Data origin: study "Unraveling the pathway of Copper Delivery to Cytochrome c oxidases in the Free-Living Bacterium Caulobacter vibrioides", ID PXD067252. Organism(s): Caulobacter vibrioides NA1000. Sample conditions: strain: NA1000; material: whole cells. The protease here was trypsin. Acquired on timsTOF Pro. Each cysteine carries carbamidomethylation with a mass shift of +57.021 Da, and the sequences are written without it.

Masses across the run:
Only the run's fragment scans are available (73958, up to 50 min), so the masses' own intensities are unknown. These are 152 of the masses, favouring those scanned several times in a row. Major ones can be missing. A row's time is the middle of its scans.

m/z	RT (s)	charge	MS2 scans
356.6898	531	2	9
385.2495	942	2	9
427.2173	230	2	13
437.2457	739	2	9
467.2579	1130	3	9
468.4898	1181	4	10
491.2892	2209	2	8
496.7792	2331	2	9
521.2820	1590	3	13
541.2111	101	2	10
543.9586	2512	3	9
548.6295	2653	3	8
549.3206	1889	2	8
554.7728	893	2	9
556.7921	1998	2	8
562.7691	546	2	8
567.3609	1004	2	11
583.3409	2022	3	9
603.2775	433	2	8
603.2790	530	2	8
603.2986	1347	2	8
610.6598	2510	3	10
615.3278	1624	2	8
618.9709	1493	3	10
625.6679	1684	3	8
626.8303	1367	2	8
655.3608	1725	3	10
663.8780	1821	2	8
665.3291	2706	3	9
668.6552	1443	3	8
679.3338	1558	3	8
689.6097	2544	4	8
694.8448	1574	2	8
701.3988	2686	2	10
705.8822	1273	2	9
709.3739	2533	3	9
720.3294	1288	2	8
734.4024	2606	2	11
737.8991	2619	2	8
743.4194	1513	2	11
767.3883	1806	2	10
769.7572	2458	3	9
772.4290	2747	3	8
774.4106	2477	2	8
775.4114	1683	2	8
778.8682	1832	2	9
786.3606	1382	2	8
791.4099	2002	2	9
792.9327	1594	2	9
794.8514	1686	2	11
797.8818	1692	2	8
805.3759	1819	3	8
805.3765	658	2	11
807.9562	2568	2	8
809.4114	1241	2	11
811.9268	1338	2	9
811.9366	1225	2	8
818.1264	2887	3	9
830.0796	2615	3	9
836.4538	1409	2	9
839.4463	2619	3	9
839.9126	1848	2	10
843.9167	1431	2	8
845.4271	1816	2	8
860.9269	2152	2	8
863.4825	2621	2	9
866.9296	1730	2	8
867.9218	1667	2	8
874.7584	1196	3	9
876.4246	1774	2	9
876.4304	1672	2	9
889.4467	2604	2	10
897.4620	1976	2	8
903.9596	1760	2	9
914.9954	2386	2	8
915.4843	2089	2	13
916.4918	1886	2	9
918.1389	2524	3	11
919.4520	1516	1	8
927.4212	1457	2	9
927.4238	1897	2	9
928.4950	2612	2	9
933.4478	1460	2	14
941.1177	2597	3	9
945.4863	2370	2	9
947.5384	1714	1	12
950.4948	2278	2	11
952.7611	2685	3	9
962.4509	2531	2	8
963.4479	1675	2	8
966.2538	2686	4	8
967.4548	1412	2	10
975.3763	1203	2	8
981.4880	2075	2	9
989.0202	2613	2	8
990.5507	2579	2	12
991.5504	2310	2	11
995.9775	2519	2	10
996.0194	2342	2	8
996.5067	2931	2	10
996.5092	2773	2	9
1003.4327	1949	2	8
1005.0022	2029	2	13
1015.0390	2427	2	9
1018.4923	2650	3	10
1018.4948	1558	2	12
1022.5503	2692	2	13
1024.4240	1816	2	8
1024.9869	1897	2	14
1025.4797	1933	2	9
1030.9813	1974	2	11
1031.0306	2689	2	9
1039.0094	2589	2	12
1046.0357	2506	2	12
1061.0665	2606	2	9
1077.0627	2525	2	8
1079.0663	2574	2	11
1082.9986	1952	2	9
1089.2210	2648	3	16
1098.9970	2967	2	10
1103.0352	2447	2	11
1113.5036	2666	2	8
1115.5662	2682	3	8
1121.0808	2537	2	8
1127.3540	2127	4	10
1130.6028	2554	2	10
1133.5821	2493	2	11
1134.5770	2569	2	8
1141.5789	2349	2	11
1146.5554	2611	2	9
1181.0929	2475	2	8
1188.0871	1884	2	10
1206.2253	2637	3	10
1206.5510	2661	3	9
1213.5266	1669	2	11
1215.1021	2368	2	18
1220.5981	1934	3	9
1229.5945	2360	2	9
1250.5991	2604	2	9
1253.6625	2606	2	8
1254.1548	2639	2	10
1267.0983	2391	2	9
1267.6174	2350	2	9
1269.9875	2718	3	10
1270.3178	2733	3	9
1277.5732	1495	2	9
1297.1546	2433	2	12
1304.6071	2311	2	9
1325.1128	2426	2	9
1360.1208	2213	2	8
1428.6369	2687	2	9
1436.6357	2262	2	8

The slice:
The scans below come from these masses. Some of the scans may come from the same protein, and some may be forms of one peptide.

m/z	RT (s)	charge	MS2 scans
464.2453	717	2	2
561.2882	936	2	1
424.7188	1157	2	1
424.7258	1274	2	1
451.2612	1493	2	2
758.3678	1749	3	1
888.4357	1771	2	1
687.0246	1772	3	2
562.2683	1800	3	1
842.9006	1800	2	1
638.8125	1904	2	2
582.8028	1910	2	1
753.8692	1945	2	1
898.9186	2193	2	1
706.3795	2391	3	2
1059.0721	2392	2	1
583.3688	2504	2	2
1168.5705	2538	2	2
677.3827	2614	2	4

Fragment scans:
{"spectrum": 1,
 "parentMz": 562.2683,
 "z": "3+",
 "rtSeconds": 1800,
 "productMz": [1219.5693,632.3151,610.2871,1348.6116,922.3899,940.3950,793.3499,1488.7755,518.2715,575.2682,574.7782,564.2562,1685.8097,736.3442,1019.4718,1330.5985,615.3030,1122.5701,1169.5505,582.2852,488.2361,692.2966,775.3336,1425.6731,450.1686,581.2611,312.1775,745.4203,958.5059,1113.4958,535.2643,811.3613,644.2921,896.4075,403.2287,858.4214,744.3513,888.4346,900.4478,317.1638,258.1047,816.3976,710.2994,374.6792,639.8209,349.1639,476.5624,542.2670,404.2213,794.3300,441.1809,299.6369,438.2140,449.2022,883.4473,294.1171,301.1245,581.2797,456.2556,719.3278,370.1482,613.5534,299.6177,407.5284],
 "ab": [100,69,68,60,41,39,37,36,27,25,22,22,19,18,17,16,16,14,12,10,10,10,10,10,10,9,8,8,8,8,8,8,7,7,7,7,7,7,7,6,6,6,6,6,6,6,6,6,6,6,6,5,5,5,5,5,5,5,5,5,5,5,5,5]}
Likeliest peptide: EGSHGLETEINGGWAK, fairly confident
Protein: Uncharacterized protein (CCNA_01722, A0A0H3C833)
Peak annotations: y(3) (404.2213); b(5)-H2O (450.1686); y(9)++ (488.2361); y(5) (518.2715); b(11)-H2O++ (575.2682); b(6) (581.2611); y(6) (632.3151); b(7)-H2O (692.2966); b(7) (710.2994); b(8)-H2O (793.3499); b(8) (811.3613); b(9)-H2O (922.3899); b(9) (940.3950)

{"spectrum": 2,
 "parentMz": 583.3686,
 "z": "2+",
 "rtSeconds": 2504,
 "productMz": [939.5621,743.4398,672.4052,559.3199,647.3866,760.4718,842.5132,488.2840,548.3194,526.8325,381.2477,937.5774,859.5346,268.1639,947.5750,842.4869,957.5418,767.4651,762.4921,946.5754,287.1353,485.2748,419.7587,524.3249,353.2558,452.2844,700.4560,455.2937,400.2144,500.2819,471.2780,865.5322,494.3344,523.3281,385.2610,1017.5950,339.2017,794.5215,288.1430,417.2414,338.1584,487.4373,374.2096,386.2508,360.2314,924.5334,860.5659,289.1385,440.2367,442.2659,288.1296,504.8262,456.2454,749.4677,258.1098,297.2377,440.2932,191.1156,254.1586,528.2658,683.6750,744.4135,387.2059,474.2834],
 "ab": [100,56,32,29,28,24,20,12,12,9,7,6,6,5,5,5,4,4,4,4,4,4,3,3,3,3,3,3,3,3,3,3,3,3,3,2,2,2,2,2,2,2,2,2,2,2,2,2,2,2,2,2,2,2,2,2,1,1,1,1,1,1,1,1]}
Likeliest peptide: LLPVALAAIER, confident
Protein: Methionyl-tRNA formyltransferase (fmt, B8GYF1)
Peak annotations: internal-PVA (268.1639); y(2)-NH3 (287.1353); internal-LPVA (381.2477); y(3) (417.2414); internal-PVALA (452.2844); y(4) (488.2840); b(5) (494.3344); internal-PVALAA (523.3281); y(10)++ (526.8325); y(5) (559.3199); y(6) (672.4052); y(7) (743.4398); y(8) (842.5132); y(9) (939.5621)
Further peaks fit a co-eluting peptide: FASVLVYIPR, 2+, precursor 582.84. Ions: y(4) (548.3194); y(5) (647.3866); y(6) (760.4718); y(8) (946.5754)

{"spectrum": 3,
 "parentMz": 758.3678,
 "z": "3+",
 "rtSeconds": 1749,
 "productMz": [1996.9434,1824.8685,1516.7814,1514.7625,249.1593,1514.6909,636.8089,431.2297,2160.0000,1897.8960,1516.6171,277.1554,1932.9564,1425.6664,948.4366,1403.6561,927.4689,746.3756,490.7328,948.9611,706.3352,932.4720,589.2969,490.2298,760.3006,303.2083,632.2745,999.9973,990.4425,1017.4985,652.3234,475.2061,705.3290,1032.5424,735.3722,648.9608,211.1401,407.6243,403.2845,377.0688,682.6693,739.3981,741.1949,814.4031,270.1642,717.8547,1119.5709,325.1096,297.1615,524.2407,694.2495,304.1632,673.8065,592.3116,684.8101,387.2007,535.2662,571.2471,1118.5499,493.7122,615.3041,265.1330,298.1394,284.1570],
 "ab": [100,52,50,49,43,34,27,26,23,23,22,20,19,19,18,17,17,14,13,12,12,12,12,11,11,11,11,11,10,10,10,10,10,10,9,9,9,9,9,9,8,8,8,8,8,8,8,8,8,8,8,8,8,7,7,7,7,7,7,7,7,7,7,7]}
Likeliest peptide: IYTASNTVM(+15.99)ASWTENGEVKR, fairly confident
Protein: DUF4198 domain-containing protein (CCNA_03157, A0A0H3CE32)
Peak annotations: a(2) (249.1593); b(2) (277.1554); y(2) (303.2083); b(4)-H2O (431.2297); y(7)-NH3 (814.4031); y(8) (932.4720); y(17)++ (948.4366); y(18)-NH3++ (990.4425); y(9) (1118.5499); y(16) (1824.8685); y(18) (1996.9434); y(19) (2160.0000)

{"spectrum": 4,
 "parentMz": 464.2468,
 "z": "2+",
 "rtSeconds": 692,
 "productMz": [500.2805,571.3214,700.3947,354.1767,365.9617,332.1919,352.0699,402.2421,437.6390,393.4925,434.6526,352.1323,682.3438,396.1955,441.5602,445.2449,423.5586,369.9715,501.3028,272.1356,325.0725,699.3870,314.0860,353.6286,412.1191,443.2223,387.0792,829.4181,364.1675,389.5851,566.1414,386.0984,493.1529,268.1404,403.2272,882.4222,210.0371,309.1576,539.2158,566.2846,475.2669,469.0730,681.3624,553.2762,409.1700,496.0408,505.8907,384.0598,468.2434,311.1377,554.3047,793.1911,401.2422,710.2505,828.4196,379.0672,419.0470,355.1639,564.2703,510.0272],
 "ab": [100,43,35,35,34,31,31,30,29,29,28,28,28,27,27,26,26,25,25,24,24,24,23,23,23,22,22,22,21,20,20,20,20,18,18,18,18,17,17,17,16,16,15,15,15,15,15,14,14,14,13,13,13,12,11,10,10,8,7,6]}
Likeliest peptide: VEQAPANAK, confident
Protein: Aerobic-type carbon monoxide dehydrogenase, large subunit CoxL (CCNA_00021, A0A0H3C4A2)
Peak annotations: y(3) (332.1919); y(4) (403.2272); y(5) (500.2805); y(6) (571.3214); y(7)-NH3 (682.3438); y(7) (699.3870); y(8) (828.4196)

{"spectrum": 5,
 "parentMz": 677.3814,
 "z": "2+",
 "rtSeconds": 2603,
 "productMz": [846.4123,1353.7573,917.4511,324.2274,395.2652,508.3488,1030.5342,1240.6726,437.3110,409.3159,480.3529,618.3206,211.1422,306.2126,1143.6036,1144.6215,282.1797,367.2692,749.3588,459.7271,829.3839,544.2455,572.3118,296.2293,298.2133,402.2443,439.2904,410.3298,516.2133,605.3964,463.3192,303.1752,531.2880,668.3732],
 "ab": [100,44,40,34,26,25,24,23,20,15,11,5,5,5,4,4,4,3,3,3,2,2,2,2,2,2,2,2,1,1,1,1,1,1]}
Likeliest peptide: PILIAGSGQPCIK, fairly confident
Peak annotations: b(2) (211.1422); a(3) (296.2293); internal-LIA (298.2133); b(3) (324.2274); a(4) (409.3159); b(4) (437.3110); a(5) (480.3529); b(5) (508.3488); y(11)++ (572.3118); precursor-H2O++ (668.3732); y(8)-NH3 (829.3839); y(8) (846.4123); y(9) (917.4511); y(10) (1030.5342); precursor (1353.7573)

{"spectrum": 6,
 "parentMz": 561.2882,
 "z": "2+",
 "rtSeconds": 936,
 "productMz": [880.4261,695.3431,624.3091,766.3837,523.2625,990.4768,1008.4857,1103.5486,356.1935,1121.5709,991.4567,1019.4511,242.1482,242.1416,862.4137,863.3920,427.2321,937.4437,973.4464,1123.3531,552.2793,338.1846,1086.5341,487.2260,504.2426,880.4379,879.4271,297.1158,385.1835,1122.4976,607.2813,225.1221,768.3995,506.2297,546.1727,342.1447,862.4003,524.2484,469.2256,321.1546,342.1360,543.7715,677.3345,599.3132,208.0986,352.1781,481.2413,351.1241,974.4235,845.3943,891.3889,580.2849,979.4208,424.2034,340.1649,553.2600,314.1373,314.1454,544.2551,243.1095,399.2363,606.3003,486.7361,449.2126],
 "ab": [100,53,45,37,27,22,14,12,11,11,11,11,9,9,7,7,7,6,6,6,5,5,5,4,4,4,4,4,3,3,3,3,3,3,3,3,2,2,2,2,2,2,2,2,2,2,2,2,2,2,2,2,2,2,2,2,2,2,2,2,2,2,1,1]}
Likeliest peptide: IQNAATGQYR, confident
Protein: DUF4198 domain-containing protein (CCNA_03157, A0A0H3CE32)
Peak annotations: b(2)-NH3 (225.1221); b(2) (242.1482); internal-QN (243.1095); internal-QNA (314.1454); y(2)-NH3 (321.1546); y(2) (338.1846); b(3) (356.1935); internal-QNAA (385.1835); a(4) (399.2363); b(4) (427.2321); y(3)-NH3 (449.2126); b(5)-NH3 (481.2413); y(4)-NH3 (506.2297); y(4) (523.2625); precursor-H2O++ (552.2793); b(6) (599.3132); y(5)-H2O (606.3003); y(5)-NH3 (607.2813); y(5) (624.3091); y(6)-H2O (677.3345); y(6) (695.3431); y(7) (766.3837); y(8)-H2O (862.4137); y(8)-NH3 (863.3920); y(8) (880.4261); y(9)-H2O (990.4768); y(9)-NH3 (991.4567); y(9) (1008.4857); precursor (1121.5709)

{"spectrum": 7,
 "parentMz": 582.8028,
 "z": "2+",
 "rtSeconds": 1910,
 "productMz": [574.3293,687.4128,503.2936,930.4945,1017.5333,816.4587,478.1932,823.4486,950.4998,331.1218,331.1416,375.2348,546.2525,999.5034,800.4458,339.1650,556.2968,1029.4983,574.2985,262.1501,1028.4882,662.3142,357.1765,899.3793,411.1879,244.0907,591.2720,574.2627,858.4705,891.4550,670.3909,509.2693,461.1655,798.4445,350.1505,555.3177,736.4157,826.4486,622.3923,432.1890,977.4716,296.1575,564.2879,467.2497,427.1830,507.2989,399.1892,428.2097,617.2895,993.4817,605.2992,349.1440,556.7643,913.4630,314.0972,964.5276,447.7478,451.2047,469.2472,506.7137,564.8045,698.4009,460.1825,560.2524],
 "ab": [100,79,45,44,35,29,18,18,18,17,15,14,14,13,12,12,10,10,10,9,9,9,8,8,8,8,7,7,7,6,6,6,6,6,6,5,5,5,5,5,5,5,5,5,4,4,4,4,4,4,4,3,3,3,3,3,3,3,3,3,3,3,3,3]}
Likeliest peptide: FSNELAQLSR, confident
Protein: Uncharacterized protein (CCNA_01722, A0A0H3C833)
Peak annotations: internal-NE (244.0907); y(2) (262.1501); internal-SNE (331.1218); b(3)-H2O (331.1416); internal-NEL-H2O (339.1650); internal-NEL (357.1765); y(3) (375.2348); b(4)-H2O (460.1825); b(4)-NH3 (461.1655); b(4) (478.1932); y(4) (503.2936); y(9)++ (509.2693); y(5) (574.3293); b(5) (591.2720); b(6) (662.3142); y(6)-NH3 (670.3909); y(6) (687.4128); y(7)-H2O (798.4445); y(7) (816.4587); y(8)-NH3 (913.4630); y(8) (930.4945); y(9) (1017.5333)

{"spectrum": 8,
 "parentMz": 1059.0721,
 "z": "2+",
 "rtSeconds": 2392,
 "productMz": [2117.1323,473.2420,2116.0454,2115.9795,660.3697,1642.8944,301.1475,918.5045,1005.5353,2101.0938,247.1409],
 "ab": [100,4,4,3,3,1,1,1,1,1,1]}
Likeliest peptide: FVIDGKPAAGLEVTFVPGGSR, tentative
Protein: DUF4198 domain-containing protein (CCNA_03157, A0A0H3CE32), if the peptide is right
Peak annotations: b(2) (247.1409); y(5) (473.2420); b(6) (660.3697); y(17) (1642.8944); precursor (2117.1323)

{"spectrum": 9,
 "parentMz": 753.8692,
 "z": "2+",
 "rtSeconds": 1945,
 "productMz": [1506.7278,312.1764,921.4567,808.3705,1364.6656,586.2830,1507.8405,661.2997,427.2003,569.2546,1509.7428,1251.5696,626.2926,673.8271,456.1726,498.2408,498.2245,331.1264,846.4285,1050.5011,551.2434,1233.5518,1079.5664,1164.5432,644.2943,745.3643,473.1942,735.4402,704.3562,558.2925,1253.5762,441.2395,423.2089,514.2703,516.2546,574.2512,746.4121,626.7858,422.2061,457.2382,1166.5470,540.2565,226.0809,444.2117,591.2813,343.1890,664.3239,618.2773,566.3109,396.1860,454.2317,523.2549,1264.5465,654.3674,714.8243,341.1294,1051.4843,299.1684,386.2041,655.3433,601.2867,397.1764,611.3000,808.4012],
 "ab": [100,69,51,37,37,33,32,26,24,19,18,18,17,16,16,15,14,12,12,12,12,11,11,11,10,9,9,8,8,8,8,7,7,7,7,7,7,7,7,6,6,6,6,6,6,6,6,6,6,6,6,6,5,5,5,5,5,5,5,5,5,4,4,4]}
Likeliest peptide: AAISNELFYADHR, confident
Protein: DUF4198 domain-containing protein (CCNA_03157, A0A0H3CE32)
Peak annotations: y(2) (312.1764); internal-SNE (331.1264); internal-AISN (386.2041); y(3) (427.2003); b(5) (457.2382); y(4) (498.2408); b(6)-NH3 (569.2546); y(9)-NH3++ (574.2512); b(6) (586.2830); y(10)++ (626.2926); y(5) (661.2997); y(11)-H2O++ (673.8271); precursor-NH3++ (745.3643); y(6) (808.3705); b(8) (846.4285); y(7) (921.4567); y(8) (1050.5011); y(9) (1164.5432); y(10)-H2O (1233.5518); y(10) (1251.5696); y(11) (1364.6656); precursor (1506.7278)

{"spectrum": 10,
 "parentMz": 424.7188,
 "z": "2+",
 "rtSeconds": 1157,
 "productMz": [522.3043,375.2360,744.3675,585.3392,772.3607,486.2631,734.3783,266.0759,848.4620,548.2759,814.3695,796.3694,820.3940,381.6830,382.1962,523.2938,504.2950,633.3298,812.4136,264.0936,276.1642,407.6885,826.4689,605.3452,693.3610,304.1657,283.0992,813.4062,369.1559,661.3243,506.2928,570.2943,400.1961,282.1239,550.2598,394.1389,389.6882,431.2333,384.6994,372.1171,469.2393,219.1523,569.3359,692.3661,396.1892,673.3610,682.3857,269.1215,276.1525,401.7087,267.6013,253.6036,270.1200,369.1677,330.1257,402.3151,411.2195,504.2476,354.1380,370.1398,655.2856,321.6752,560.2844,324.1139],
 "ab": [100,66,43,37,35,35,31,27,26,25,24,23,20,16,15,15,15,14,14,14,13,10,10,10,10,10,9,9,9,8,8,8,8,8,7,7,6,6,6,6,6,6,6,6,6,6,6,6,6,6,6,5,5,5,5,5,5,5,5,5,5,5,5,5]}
Likeliest peptide: NET(-18.01)FVTR, leaning; alternatively NE(-18.01)TFVTR, doubtful
Protein: DUF4198 domain-containing protein (CCNA_03157, A0A0H3CE32)
Peak annotations (first sequence): y(2) (276.1642); y(3) (375.2360); y(4)-H2O (504.2950); y(4) (522.3043); y(5) (605.3452); y(6) (734.3783)

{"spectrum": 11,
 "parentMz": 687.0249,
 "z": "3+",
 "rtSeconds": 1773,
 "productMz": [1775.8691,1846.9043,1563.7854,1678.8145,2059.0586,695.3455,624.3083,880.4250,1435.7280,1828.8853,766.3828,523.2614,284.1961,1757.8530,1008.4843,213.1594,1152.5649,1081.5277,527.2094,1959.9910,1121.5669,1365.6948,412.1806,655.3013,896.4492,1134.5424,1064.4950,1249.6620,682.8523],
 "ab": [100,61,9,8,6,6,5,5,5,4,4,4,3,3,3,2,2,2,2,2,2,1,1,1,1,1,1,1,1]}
Compared with scan 6, this peptide measures about 937.49 Da heavier. Shared peaks include that scan's y(4), y(5), y(6), y(7), y(8) and y(9).
Likeliest peptide: VIAPDGAADKIQNAATGQYR, confident
Protein: DUF4198 domain-containing protein (CCNA_03157, A0A0H3CE32)
Peak annotations: b(2) (213.1594); b(3) (284.1961); internal-PDGAA (412.1806); y(4) (523.2614); internal-PDGAAD (527.2094); y(5) (624.3083); y(6) (695.3455); y(7) (766.3828); y(8) (880.4250); y(9) (1008.4843); y(10) (1121.5669); y(11) (1249.6620); y(15) (1563.7854); y(16) (1678.8145); y(17)-H2O (1757.8530); y(17) (1775.8691); y(18)-H2O (1828.8853); y(18) (1846.9043); y(19) (1959.9910); precursor (2059.0586)

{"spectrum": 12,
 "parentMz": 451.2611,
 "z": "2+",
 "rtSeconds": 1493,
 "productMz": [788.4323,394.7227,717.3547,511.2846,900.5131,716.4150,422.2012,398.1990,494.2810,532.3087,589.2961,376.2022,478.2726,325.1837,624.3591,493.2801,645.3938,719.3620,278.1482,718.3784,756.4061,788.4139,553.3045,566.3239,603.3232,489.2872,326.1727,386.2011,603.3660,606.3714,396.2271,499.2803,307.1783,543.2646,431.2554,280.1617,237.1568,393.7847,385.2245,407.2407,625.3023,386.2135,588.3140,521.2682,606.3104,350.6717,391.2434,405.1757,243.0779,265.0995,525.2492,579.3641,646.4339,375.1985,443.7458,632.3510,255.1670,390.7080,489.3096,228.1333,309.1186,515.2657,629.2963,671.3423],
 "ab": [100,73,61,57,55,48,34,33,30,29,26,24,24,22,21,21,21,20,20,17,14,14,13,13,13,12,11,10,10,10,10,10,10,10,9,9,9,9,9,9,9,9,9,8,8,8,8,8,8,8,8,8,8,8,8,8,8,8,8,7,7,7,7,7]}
Likeliest peptide: IVT(-18.01)QSIMK, leaning
Protein: Aerobic-type carbon monoxide dehydrogenase, large subunit CoxL (CCNA_00021, A0A0H3C4A2), if the peptide is right
Peak annotations: y(2) (278.1482); y(7)-NH3++ (386.2011); y(3) (391.2434); y(7)++ (394.7227); y(4) (478.2726); b(5)-H2O (493.2801); b(5) (511.2846); y(5)-H2O (588.3140); y(5)-NH3 (589.2961); b(6)-H2O (606.3714); b(6) (624.3591); y(6)-H2O (671.3423); y(7) (788.4323)

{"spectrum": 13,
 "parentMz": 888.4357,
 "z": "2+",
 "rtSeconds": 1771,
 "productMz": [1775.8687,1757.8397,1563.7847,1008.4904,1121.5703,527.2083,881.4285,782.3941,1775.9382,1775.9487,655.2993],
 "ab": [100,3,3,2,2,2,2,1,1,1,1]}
Compared with scan 11, the neutral mass is about 283.20 Da lighter. Recurring here: scan 11's y(9), y(10) and y(15).
Likeliest peptide: PDGAADKIQNAATGQYR, fairly confident
Protein: DUF4198 domain-containing protein (CCNA_03157, A0A0H3CE32)
Peak annotations: b(6) (527.2083); b(7) (655.2993); y(15)++ (782.3941); y(9) (1008.4904); y(10) (1121.5703); y(15) (1563.7847); precursor (1775.8687)

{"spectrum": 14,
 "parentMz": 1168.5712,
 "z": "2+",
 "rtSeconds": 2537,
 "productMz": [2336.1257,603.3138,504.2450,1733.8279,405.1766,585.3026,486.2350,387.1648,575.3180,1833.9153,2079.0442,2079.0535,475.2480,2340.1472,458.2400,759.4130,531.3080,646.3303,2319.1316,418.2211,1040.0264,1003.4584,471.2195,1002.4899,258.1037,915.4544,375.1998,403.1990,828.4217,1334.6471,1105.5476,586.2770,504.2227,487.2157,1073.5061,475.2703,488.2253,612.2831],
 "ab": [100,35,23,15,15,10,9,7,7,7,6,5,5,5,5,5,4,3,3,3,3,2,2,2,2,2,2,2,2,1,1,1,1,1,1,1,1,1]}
Likeliest peptide: EQFVVPQSSAGTMSQIDLWGR, confident
Protein: UrcA family protein (CCNA_02728, A0A0H3CAK2)
Peak annotations: b(2) (258.1037); internal-QFV (375.1998); b(3)-H2O (387.1648); b(3) (405.1766); y(3) (418.2211); internal-PQSSA (471.2195); b(4)-H2O (486.2350); b(4)-NH3 (487.2157); b(4) (504.2450); y(4) (531.3080); a(5) (575.3180); b(5)-H2O (585.3026); b(5) (603.3138); y(5) (646.3303); y(6) (759.4130); b(7) (828.4217); b(8) (915.4544); b(9) (1002.4899); y(19)++ (1040.0264); y(9) (1105.5476); y(12) (1334.6471); y(16) (1733.8279); y(19) (2079.0442); precursor (2336.1257)

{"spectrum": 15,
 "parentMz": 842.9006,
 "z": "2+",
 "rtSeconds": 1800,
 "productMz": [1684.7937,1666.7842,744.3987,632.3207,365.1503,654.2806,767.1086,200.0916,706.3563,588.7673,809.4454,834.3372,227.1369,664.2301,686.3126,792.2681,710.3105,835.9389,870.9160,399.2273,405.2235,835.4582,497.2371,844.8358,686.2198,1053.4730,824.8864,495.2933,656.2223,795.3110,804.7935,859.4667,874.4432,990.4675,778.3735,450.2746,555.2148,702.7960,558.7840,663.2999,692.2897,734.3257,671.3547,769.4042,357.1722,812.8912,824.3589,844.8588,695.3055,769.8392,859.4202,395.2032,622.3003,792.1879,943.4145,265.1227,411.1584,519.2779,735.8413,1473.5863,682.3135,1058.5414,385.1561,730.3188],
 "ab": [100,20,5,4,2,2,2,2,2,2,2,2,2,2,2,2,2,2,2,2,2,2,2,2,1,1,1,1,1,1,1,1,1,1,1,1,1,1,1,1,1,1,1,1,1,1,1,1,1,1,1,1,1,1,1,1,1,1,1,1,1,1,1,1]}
Likeliest peptide: EGSHGLETEINGGWAK, fairly confident
Protein: Uncharacterized protein (CCNA_01722, A0A0H3C833)
Peak annotations: b(4) (411.1584); y(6) (632.3207); a(7) (682.3135); b(7)-H2O (692.2897); y(13)++ (706.3563); b(7) (710.3105); b(14)++ (734.3257); b(15)++ (769.8392); y(15)++ (778.3735); y(8) (874.4432); b(10) (1053.4730); precursor (1684.7937)

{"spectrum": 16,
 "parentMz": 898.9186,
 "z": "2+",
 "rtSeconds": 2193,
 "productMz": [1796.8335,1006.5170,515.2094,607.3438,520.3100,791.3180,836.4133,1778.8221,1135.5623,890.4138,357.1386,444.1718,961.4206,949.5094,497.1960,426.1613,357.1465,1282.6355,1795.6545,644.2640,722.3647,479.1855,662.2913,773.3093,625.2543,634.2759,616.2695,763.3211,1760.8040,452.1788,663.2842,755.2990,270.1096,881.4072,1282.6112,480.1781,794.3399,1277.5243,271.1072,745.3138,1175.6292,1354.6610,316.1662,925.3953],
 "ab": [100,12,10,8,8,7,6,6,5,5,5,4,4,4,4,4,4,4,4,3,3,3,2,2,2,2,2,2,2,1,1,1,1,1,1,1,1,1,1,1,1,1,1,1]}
Likeliest peptide: GPDSSAFEGINDSPYLK, confident
Protein: Aerobic-type carbon monoxide dehydrogenase, large subunit CoxL (CCNA_00021, A0A0H3C4A2)
Peak annotations: b(3) (270.1096); b(4) (357.1386); b(5)-H2O (426.1613); b(5) (444.1718); b(6)-H2O (497.1960); b(6) (515.2094); y(4) (520.3100); y(5) (607.3438); b(7)-H2O (644.2640); y(6) (722.3647); a(8) (763.3211); b(8)-H2O (773.3093); b(8) (791.3180); y(7) (836.4133); precursor-NH3++ (890.4138); b(10) (961.4206); y(9) (1006.5170); y(10) (1135.5623); b(13) (1277.5243); y(11) (1282.6355); precursor (1796.8335)

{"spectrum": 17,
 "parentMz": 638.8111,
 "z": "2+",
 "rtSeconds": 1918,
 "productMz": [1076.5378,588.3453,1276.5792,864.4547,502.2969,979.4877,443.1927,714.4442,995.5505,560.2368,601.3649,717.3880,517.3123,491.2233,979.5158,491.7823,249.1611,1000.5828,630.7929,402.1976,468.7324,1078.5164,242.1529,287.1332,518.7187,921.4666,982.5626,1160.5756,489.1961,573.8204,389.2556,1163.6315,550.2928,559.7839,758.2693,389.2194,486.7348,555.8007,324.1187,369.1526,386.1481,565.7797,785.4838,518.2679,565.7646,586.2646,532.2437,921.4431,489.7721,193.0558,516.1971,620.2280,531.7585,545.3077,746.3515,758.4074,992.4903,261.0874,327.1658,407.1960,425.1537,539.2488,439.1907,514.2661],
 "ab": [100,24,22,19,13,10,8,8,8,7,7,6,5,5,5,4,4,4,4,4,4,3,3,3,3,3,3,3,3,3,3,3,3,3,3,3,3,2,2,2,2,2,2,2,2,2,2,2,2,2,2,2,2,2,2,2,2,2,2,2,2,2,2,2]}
Likeliest peptide: AEPDFEAQLTR, confident
Protein: Uncharacterized protein (CCNA_01722, A0A0H3C833)
Peak annotations: y(3) (389.2556); internal-EPDF (489.1961); y(4) (517.3123); a(5) (532.2437); b(5) (560.2368); y(5) (588.3453); y(6) (717.3880); y(7) (864.4547); y(8) (979.4877); y(9) (1076.5378)

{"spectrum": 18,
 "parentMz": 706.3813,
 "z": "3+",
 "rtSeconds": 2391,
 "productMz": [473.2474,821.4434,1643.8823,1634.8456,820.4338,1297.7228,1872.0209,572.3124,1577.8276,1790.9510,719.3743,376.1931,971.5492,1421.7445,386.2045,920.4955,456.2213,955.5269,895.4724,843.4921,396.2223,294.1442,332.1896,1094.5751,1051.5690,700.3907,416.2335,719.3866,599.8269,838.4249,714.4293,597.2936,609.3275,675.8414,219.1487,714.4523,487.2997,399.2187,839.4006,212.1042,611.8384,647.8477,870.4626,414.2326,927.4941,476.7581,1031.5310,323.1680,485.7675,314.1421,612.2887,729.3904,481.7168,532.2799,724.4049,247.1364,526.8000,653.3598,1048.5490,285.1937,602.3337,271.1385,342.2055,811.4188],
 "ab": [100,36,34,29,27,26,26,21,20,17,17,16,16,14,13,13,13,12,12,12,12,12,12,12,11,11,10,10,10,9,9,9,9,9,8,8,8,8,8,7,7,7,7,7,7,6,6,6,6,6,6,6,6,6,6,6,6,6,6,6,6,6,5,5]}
Likeliest peptide: FVIDGKPAAGLEVTFVPGGSR, fairly confident
Protein: DUF4198 domain-containing protein (CCNA_03157, A0A0H3CE32)
Peak annotations: internal-PGG (212.1042); a(2) (219.1487); internal-LEV (342.2055); y(4) (376.1931); internal-IDGK (414.2326); y(5)-NH3 (456.2213); y(5) (473.2474); b(11)-NH3++ (526.8000); b(5) (532.2799); y(6) (572.3124); b(12)++ (599.8269); precursor-H2O+++ (700.3907); y(7) (719.3866); y(15)++ (729.3904); y(8) (820.4338); y(18)-H2O++ (870.4626); y(19)-NH3++ (927.4941); y(10)-NH3 (1031.5310); y(10) (1048.5490); b(13) (1297.7228)

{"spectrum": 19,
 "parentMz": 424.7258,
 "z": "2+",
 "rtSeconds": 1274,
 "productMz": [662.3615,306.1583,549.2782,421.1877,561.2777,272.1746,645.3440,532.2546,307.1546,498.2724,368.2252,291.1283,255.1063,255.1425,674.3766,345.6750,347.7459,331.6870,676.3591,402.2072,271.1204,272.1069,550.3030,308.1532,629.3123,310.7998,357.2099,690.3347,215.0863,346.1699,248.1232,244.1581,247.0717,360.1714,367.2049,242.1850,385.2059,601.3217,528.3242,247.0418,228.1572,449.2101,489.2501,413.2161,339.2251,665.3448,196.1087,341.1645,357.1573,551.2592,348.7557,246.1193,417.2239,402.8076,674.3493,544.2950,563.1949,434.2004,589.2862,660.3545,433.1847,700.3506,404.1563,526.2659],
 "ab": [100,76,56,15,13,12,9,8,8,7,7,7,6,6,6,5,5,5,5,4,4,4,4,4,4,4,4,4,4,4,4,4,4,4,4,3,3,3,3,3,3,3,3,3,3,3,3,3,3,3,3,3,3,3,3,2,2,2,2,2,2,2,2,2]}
Likeliest peptide: no confident match

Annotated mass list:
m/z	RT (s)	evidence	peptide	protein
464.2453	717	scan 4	VEQAPANAK	Aerobic-type carbon monoxide dehydrogenase, large subunit CoxL (A0A0H3C4A2)
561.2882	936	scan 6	IQNAATGQYR	DUF4198 domain-containing protein (A0A0H3CE32)
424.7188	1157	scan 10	NET(-18.01)FVTR (site uncertain)	DUF4198 domain-containing protein (A0A0H3CE32)
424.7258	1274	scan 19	unknown	-
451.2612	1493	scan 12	IVT(-18.01)QSIMK (uncertain)	Aerobic-type carbon monoxide dehydrogenase, large subunit CoxL (A0A0H3C4A2), if the peptide is right
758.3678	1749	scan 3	IYTASNTVM(+15.99)ASWTENGEVKR	DUF4198 domain-containing protein (A0A0H3CE32)
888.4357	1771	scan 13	PDGAADKIQNAATGQYR	DUF4198 domain-containing protein (A0A0H3CE32)
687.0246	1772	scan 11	VIAPDGAADKIQNAATGQYR	DUF4198 domain-containing protein (A0A0H3CE32)
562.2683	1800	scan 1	EGSHGLETEINGGWAK	Uncharacterized protein (A0A0H3C833)
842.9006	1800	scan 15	EGSHGLETEINGGWAK	Uncharacterized protein (A0A0H3C833)
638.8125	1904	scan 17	AEPDFEAQLTR	Uncharacterized protein (A0A0H3C833)
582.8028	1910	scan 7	FSNELAQLSR	Uncharacterized protein (A0A0H3C833)
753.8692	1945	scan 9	AAISNELFYADHR	DUF4198 domain-containing protein (A0A0H3CE32)
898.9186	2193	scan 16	GPDSSAFEGINDSPYLK	Aerobic-type carbon monoxide dehydrogenase, large subunit CoxL (A0A0H3C4A2)
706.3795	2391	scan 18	FVIDGKPAAGLEVTFVPGGSR	DUF4198 domain-containing protein (A0A0H3CE32)
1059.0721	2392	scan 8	FVIDGKPAAGLEVTFVPGGSR (uncertain)	DUF4198 domain-containing protein (A0A0H3CE32), if the peptide is right
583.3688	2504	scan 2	LLPVALAAIER	fmt
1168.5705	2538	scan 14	EQFVVPQSSAGTMSQIDLWGR	UrcA family protein (A0A0H3CAK2)
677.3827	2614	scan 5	PILIAGSGQPCIK	-

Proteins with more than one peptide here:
- Scans 1, 7, 15 and 17: 3 peptides of Uncharacterized protein (CCNA_01722, A0A0H3C833). These scans cover residues 10-20 and 73-98 of its 134 residues.
- Scans 3, 6, 9, 10, 11, 13 and 18: 7 peptides of DUF4198 domain-containing protein (CCNA_03157, A0A0H3CE32). These scans cover residues 52-64, 73-92, 107-126, 154-160 and 196-216 of its 294 residues. Scan 8 may belong here too.
- Scans 4 and 16: 2 peptides of Aerobic-type carbon monoxide dehydrogenase, large subunit CoxL (CCNA_00021, A0A0H3C4A2). These scans cover residues 98-106 and 490-506 of its 730 residues. Scan 12 may belong here too.